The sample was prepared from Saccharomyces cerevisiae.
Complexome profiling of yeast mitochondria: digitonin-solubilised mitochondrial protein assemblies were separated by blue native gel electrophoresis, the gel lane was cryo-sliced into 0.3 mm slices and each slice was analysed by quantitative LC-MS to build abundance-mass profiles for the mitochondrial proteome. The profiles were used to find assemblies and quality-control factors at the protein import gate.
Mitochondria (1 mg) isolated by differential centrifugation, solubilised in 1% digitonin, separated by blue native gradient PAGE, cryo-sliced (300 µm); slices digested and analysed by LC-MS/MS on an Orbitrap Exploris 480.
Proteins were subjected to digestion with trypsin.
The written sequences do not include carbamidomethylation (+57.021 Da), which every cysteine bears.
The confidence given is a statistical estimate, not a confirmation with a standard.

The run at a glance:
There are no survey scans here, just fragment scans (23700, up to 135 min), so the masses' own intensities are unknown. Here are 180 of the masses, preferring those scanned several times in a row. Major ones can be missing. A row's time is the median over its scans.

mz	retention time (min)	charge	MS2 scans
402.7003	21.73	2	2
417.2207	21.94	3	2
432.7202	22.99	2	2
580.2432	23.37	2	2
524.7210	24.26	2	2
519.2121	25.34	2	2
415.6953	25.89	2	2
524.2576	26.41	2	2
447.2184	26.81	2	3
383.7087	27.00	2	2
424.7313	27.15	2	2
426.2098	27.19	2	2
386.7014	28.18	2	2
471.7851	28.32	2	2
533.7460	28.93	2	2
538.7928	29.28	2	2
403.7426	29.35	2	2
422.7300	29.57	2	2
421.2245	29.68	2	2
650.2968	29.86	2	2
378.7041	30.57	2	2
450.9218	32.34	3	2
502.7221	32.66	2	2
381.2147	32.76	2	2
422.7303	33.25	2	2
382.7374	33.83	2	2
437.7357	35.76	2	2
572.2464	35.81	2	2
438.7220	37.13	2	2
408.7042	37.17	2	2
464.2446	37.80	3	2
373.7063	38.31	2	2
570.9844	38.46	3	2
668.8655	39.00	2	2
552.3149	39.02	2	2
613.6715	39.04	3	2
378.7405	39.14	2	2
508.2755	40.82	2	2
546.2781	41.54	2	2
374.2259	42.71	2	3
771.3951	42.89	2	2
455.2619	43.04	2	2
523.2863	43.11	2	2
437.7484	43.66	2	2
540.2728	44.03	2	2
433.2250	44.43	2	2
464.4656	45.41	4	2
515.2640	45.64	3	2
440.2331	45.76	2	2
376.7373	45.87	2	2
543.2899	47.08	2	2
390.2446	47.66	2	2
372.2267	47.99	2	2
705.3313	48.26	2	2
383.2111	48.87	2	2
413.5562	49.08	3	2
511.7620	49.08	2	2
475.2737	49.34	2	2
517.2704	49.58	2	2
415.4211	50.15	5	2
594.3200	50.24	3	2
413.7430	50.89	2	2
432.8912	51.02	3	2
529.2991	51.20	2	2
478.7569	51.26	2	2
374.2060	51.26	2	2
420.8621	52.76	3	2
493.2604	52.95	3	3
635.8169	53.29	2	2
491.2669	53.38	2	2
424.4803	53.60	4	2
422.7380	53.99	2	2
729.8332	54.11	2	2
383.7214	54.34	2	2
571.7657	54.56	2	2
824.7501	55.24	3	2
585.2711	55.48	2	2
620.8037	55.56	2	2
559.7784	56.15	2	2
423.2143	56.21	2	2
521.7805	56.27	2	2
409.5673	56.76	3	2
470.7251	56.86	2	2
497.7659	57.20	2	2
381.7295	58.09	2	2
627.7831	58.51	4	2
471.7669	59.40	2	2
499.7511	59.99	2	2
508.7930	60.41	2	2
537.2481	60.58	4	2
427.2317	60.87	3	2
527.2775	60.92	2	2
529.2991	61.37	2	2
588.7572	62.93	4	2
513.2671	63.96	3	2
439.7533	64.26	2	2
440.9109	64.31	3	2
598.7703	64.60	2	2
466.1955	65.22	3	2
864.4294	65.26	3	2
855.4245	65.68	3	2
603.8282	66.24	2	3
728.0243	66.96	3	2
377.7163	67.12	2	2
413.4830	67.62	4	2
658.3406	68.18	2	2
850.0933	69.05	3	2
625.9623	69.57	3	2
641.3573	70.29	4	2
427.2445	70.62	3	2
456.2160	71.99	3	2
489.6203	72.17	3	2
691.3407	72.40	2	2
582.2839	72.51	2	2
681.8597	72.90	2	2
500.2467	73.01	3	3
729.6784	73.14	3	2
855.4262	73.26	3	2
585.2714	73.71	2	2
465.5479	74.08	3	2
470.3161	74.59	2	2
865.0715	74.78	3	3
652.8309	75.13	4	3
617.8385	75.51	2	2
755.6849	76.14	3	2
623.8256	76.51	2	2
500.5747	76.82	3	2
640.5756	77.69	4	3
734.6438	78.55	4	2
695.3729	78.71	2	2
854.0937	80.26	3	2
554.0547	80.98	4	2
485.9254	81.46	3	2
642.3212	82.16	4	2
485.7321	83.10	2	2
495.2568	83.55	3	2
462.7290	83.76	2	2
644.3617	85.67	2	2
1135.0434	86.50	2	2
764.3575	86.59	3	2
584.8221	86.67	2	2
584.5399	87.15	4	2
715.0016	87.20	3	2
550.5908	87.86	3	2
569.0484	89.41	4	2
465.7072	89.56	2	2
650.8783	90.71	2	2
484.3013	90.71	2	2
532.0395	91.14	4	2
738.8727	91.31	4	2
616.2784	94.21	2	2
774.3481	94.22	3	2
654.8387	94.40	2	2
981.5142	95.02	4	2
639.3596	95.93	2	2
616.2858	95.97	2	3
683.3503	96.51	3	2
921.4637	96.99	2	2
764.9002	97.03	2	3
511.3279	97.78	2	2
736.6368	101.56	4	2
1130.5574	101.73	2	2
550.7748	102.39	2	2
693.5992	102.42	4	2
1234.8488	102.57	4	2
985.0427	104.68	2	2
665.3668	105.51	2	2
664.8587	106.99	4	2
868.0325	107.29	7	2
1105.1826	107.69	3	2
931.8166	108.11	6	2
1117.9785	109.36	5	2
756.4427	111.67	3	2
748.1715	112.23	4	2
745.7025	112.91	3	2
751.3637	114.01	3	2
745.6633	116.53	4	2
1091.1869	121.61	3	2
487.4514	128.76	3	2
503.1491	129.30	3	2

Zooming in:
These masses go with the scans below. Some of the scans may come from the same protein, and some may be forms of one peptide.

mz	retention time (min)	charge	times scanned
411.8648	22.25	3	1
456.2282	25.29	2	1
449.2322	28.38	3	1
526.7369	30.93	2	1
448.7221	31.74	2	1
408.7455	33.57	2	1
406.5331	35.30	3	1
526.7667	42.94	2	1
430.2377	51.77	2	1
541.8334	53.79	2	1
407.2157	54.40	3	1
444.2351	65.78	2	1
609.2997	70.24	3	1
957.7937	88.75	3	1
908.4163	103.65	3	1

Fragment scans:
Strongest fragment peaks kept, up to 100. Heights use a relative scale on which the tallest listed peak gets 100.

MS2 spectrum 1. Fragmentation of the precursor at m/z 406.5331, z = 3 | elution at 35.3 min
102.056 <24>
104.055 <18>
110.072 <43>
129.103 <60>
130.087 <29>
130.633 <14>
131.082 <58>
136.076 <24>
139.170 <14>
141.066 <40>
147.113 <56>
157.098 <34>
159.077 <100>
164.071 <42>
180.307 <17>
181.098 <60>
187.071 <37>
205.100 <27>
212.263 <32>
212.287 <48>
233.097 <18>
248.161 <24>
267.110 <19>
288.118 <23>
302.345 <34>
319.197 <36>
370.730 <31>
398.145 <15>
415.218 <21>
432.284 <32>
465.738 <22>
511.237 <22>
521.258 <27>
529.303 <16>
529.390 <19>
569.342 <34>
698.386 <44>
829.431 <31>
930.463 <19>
Leading candidate: TGETMEHIATK, confident, 99%
Source protein: Mitochondrial import inner membrane translocase subunit TIM44 (TIM44, Q01852)
Matched peaks: b2 at 159.077, y1-H2O at 129.103, a2 at 131.082, y1 at 147.113, y6 at 698.386, Imm-H at 110.072, b2-H2O at 141.066, int(GE) at 187.071, y3 at 319.197, y5 at 569.342, y4 at 432.284, y7 at 829.431, y1-NH3 at 130.087, int(TM-CO) at 205.100, y9-H2O++ at 521.258, y2 at 248.161, Imm-E at 102.056, b3 at 288.118, y8++ at 465.738, int(MEHI) at 511.237, y7++ at 415.218, y8 at 930.463, int(EH) at 267.110, int(TM) at 233.097, Imm-M at 104.055

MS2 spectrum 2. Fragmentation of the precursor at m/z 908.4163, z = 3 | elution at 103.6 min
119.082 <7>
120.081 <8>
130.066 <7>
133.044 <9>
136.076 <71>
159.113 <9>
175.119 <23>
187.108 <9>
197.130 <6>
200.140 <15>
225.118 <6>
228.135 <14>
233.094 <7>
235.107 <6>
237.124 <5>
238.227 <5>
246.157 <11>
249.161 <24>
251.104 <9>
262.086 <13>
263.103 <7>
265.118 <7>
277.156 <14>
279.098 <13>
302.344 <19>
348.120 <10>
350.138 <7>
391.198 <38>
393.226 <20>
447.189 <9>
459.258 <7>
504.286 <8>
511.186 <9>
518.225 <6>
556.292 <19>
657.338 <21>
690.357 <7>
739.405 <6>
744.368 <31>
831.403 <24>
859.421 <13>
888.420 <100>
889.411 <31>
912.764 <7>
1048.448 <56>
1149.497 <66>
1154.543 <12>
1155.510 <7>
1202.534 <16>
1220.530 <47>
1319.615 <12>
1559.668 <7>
Leading candidate: YLNLGESVYDYSVATCGSSTYFAR, confident, 99%
Source protein: Mitofissin (ATG44, Q2V2P4)
Matched peaks: y8 at 888.420, Imm-Y at 136.076, y10 at 1149.497, y9 at 1048.448, y11 at 1220.530, b3 at 391.198, y6 at 744.368, a2 at 249.161, y7 at 831.403, y1 at 175.119, y5 at 657.338, y3 at 393.226, y4 at 556.292, y11-H2O at 1202.534, int(LN-CO) at 200.140, int(LN) at 228.135, b2 at 277.156, b8-NH3 at 859.421, int(YD) at 279.098, int(TC) at 262.086, b10 at 1154.543, y12 at 1319.615, y2 at 246.157, int(SV-CO) at 159.113, Imm-C(cam) at 133.044, int(YS) at 251.104, int(SV) at 187.108, Imm-F at 120.081, b4 at 504.286, int(TY) at 265.118, int(YS-H2O) at 233.094, b6 at 690.357, int(TY-CO) at 237.124

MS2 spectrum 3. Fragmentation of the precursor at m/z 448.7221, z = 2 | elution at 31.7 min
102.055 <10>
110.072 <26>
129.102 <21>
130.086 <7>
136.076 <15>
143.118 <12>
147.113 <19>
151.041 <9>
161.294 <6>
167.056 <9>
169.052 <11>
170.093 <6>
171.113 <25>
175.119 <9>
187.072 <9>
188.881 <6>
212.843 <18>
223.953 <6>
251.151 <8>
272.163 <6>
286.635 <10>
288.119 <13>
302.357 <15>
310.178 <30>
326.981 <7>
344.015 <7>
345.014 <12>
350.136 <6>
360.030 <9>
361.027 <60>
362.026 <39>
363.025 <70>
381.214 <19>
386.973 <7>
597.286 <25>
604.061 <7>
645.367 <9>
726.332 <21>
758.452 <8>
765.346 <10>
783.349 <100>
Leading candidate: LGESEAYK, confident, 99%
Source protein: Mitochondrial import inner membrane translocase subunit TIM44 (TIM44, Q01852)
Matched peaks: y7 at 783.349, y2 at 310.178, y5 at 597.286, b2 at 171.113, y6 at 726.332, y1-H2O at 129.102, y1 at 147.113, y3 at 381.214, Imm-Y at 136.076, int(SEA) at 288.119, a2 at 143.118, y7-H2O at 765.346, Imm-E at 102.055, int(GE) at 187.072, y1-NH3 at 130.086, a3 at 272.163

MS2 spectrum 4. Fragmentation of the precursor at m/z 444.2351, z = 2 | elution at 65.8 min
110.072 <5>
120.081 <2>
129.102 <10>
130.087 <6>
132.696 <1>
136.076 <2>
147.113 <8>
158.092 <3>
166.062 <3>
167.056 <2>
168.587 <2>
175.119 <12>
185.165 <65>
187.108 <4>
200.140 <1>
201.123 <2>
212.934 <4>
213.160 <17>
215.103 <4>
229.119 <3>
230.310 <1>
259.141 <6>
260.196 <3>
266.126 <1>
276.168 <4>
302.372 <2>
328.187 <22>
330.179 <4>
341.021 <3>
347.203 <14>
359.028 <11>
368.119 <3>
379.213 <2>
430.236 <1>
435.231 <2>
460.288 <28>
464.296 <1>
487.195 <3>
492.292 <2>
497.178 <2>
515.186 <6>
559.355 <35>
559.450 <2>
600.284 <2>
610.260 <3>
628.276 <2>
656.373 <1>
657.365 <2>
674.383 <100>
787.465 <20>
Leading candidate: [Formyl]-HSDFLLK, possible, 40% or another sequence or form, possible, 60%
Source protein: Protein ERP4 (ERP4, Q12450), if the peptide is right
Matched peaks: y1-H2O at 129.102, y1 at 147.113, y1-NH3 at 130.087, b4 at 515.186, Imm-H at 110.072, b1 at 166.062, a4 at 487.195, y2 at 260.196, b3 at 368.119, b5-H2O at 610.260, parent-H2O++ at 435.231, b4-H2O at 497.178, Imm-F at 120.081, b5 at 628.276

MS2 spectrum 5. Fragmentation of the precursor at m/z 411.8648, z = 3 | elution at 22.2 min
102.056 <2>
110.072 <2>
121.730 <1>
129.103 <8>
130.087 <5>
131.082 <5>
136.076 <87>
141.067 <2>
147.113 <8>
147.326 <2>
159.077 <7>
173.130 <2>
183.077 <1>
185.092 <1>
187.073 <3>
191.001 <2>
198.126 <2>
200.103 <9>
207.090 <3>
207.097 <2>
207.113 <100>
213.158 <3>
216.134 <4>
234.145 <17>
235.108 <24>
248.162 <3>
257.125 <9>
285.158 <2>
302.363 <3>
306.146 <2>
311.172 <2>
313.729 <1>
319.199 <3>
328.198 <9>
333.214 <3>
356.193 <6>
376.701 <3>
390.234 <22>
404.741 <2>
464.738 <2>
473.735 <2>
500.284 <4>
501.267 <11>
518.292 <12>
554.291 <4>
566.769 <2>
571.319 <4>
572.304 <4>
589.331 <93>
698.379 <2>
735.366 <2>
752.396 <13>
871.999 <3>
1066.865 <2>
Against scan 1, the neutral mass is about 16.00 Da heavier. Shared peaks include scan 1's b2, y1, y2, y3 and y6. Moved by the same mass, divided by the ion's charge: scan 1's y8++ to 473.735.
Leading candidate: TGETM[Oxidation]EHIATK, probable, 90%
Source protein: Mitochondrial import inner membrane translocase subunit TIM44 (TIM44, Q01852)
Matched peaks: y1 at 147.113, y1-H2O at 129.103, b2 at 159.077, a2 at 131.082, y1-NH3 at 130.087, y3 at 319.199, y2 at 248.162, y8++ at 473.735, b2-H2O at 141.067, y8-H2O++ at 464.738, Imm-E at 102.056, y6 at 698.379, Imm-H at 110.072, y10++ at 566.769

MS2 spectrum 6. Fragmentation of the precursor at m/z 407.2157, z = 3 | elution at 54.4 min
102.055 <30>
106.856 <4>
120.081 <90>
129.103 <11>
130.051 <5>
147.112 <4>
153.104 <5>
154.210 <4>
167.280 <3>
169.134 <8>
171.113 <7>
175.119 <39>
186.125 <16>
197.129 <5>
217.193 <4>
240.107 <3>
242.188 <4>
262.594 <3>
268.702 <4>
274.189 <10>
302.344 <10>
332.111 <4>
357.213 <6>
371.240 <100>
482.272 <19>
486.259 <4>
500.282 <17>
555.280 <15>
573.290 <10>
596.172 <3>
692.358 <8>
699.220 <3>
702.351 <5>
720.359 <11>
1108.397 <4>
Leading candidate: KLDESFEPVR, confident, 99%
Source protein: Mitochondrial import inner membrane translocase subunit TIM44 (TIM44, Q01852)
Matched peaks: y3 at 371.240, Imm-F at 120.081, y1 at 175.119, Imm-E at 102.055, y4-H2O at 482.272, y4 at 500.282, y3++ at 186.125, b5-H2O at 555.280, b6 at 720.359, y2 at 274.189, b5 at 573.290, int(PV-CO) at 169.134, b3 at 357.213, int(PV) at 197.129, b6-H2O at 702.351, int(DES) at 332.111, b4 at 486.259, b2 at 242.188

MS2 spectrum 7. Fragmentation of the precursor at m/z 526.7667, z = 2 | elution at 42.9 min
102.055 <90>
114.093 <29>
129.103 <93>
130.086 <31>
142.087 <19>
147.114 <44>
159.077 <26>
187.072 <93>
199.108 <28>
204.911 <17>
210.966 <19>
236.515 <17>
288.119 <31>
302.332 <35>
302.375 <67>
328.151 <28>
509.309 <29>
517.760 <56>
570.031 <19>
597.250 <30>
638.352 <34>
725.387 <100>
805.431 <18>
Leading candidate: [Formyl]-LGESEAYKK, probable, 90%
Source protein: Mitochondrial import inner membrane translocase subunit TIM44 (TIM44, Q01852)
Matched peaks: y6 at 725.387, int(GE) at 187.072, y1-H2O at 129.103, Imm-E at 102.055, parent-H2O++ at 517.760, y1 at 147.114, y5 at 638.352, y1-NH3 at 130.086, int(SEA) at 288.119, b6-H2O at 597.250, y4 at 509.309, a1 at 114.093, b3 at 328.151, b2 at 199.108, int(GE-CO) at 159.077, b1 at 142.087

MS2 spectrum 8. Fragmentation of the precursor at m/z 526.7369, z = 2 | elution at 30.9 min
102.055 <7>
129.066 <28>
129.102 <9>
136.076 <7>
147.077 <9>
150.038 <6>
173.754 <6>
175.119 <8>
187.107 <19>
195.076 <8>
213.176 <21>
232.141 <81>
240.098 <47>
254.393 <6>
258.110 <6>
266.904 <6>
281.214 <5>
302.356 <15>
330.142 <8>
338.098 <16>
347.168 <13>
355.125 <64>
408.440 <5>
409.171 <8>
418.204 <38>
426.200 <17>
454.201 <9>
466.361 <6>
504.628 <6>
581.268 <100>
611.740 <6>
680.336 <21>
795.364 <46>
Leading candidate: EQDVYADGR, confident, 99%
Source protein: Mitochondrial import inner membrane translocase subunit TIM44 (TIM44, Q01852)
Matched peaks: y5 at 581.268, y2 at 232.141, b3-H2O at 355.125, b2-H2O at 240.098, y7 at 795.364, y4 at 418.204, y6 at 680.336, y3 at 347.168, y3-NH3 at 330.142, y1 at 175.119, Imm-Y at 136.076, a1 at 102.055, b2 at 258.110

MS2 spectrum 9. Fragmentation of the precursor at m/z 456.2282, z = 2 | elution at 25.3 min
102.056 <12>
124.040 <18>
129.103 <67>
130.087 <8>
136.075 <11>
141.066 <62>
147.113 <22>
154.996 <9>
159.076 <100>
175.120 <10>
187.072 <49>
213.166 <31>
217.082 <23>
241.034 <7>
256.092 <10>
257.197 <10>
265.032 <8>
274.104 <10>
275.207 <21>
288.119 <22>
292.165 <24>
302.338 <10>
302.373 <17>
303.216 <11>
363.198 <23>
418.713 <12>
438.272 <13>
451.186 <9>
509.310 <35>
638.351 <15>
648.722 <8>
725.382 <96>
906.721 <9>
Compared with scan 7, the neutral mass is about 141.08 Da lighter. Recurring here: scan 7's y1, y4, y5 and y6. Shifted by that mass: scan 7's b3 to 187.072 (b2 here).
Leading candidate: GESEAYKK, confident, 99%
Source protein: Mitochondrial import inner membrane translocase subunit TIM44 (TIM44, Q01852)
Matched peaks: a2 at 159.076, y6 at 725.382, y1-H2O at 129.103, b2 at 187.072, y4 at 509.310, int(YK) at 292.165, int(ES) at 217.082, y6++ at 363.198, y1 at 147.113, int(SEA) at 288.119, y2 at 275.207, y5 at 638.351, y3 at 438.272, Imm-E at 102.056, y7-H2O++ at 418.713, Imm-Y at 136.075, b3-H2O at 256.092, y2-H2O at 257.197, b3 at 274.104, int(SEAY) at 451.186, y1-NH3 at 130.087

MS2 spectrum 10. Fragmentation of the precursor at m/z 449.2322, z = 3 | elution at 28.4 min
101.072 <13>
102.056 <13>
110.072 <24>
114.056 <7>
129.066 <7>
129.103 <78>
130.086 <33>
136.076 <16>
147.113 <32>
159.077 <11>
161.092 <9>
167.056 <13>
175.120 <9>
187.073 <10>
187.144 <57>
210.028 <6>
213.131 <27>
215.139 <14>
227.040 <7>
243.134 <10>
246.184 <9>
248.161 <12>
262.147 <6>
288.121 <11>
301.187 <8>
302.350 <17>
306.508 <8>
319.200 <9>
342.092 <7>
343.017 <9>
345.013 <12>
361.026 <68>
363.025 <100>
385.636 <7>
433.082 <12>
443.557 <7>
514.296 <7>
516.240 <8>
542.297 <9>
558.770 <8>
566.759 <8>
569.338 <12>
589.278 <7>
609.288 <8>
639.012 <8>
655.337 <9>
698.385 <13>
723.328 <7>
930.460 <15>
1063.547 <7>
Compared with scan 1, this peptide measures about 128.10 Da heavier. Shared peaks include that scan's y1, y2, y3, y5, y6 and y8.
Leading candidate: KTGETMEHIATK, confident, 99%
Source protein: Mitochondrial import inner membrane translocase subunit TIM44 (TIM44, Q01852)
Matched peaks: y1-H2O at 129.103, y1-NH3 at 130.086, y1 at 147.113, Imm-H at 110.072, y8 at 930.460, Imm-E at 102.056, y6 at 698.385, y2 at 248.161, y5 at 569.338, int(TGE) at 288.121, y3 at 319.200, y3-H2O at 301.187, y11++ at 609.288, y10++ at 558.770, parent-NH3+++ at 443.557

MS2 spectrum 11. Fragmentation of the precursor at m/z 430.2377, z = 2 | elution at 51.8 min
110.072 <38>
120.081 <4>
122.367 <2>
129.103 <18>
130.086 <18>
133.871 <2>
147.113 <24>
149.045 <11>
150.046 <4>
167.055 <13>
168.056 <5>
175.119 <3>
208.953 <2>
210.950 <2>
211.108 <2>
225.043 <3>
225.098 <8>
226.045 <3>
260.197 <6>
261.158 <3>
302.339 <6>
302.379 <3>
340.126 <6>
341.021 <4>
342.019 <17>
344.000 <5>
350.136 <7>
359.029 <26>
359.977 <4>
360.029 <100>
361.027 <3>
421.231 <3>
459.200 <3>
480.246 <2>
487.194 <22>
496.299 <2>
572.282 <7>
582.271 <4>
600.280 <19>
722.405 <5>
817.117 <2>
Leading candidate: HSDFLLK, confident, 99%
Source protein: Protein ERP4 (ERP4, Q12450)
Matched peaks: Imm-H at 110.072, y1 at 147.113, b4 at 487.194, b5 at 600.280, y1-NH3 at 130.086, y1-H2O at 129.103, b2 at 225.098, int(SDF) at 350.136, a5 at 572.282, y2 at 260.197, b3 at 340.126, y6 at 722.405, Imm-F at 120.081, b5-H2O at 582.271, parent-H2O++ at 421.231, a4 at 459.200

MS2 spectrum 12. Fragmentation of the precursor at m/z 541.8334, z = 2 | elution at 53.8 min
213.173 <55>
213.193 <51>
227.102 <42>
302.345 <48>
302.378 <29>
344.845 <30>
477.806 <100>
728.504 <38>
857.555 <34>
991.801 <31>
Leading candidate: GAPELLLNKK, probable, 90%
Source protein: Uncharacterized protein YDL183C (YDL183C, P48569)
Matched peaks: y8++ at 477.806, y6 at 728.504, y7 at 857.555

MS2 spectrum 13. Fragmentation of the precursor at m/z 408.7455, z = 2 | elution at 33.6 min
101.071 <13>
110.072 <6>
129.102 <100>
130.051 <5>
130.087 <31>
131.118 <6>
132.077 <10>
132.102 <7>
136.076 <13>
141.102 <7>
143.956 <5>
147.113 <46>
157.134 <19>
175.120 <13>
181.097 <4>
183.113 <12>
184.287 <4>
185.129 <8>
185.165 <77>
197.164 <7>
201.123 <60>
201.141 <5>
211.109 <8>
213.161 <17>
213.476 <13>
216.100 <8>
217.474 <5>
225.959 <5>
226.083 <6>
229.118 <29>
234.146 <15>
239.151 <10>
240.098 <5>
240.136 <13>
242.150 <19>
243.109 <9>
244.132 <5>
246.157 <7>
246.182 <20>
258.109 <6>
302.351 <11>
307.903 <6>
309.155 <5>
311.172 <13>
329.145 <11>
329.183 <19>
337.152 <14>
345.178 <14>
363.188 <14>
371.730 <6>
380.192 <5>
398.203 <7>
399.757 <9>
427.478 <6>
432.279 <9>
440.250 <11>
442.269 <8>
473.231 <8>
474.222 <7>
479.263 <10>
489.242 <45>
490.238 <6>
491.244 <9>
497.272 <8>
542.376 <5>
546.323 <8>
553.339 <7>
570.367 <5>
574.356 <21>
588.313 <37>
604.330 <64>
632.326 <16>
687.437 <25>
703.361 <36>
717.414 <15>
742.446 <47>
Leading candidate: VILQESK, confident, 99%
Source protein: Uncharacterized protein YDL183C (YDL183C, P48569)
Matched peaks: y1-H2O at 129.102, a2 at 185.165, y5 at 604.330, y1 at 147.113, y1-NH3 at 130.087, b2 at 213.161, y6 at 717.414, y2 at 234.146, y3-H2O at 345.178, y3 at 363.188, Imm-Q at 101.071, y4 at 491.244, y4-H2O at 473.231, y4-NH3 at 474.222

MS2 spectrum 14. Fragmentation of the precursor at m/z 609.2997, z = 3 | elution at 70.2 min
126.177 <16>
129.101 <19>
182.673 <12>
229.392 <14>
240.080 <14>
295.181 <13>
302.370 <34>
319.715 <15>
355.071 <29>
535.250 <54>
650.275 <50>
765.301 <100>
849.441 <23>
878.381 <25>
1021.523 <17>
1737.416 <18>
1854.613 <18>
Leading candidate: IYKEVSEVIDDGESSR, probable, 90%
Source protein: Mitochondrial import inner membrane translocase subunit TIM44 (TIM44, Q01852)
Matched peaks: y7 at 765.301, y5 at 535.250, y6 at 650.275, y8 at 878.381, b7 at 849.441

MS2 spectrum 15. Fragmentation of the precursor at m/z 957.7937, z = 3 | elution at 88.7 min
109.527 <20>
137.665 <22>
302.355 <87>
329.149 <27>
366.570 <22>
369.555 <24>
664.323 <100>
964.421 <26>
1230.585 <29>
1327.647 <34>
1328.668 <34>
Leading candidate: AEQVDTQPLHVYYPPGISSPDECLR, possible, 60% or another sequence or form, possible, 40%
Source protein: Uncharacterized protein YDL183C (YDL183C, P48569), if the peptide is right
Matched peaks: y12++ at 664.323, y12 at 1327.647, y11 at 1230.585, b3 at 329.149

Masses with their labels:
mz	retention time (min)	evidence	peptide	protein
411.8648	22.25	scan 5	TGETM[Oxidation]EHIATK	TIM44
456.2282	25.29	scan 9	GESEAYKK	TIM44
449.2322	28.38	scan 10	KTGETMEHIATK	TIM44
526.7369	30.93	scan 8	EQDVYADGR	TIM44
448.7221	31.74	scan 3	LGESEAYK	TIM44
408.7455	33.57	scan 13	VILQESK	YDL183C
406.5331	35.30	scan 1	TGETMEHIATK	TIM44
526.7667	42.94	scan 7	[Formyl]-LGESEAYKK	TIM44
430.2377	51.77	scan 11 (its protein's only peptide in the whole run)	HSDFLLK	ERP4 (rests on one peptide)
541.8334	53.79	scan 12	GAPELLLNKK	YDL183C
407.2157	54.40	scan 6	KLDESFEPVR	TIM44
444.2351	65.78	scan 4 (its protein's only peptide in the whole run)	[Formyl]-HSDFLLK (only a guess)	ERP4, if the peptide is right (rests on one peptide)
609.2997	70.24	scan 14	IYKEVSEVIDDGESSR	TIM44
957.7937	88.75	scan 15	AEQVDTQPLHVYYPPGISSPDECLR (uncertain)	YDL183C, if the peptide is right
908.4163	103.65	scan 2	YLNLGESVYDYSVATCGSSTYFAR	ATG44

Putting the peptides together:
- Scans 1, 3, 5, 6, 7, 8, 9, 10 and 14: 8 peptides of Mitochondrial import inner membrane translocase subunit TIM44 (TIM44, Q01852). These scans cover residues 82-90, 111-122, 142-151, 155-170 and 334-342 of its 431 residues.
- Scans 12 and 13: 2 peptides of Uncharacterized protein YDL183C (YDL183C, P48569). These scans cover residues 277-286 and 307-313 of its 320 residues. Scan 15 may belong here too.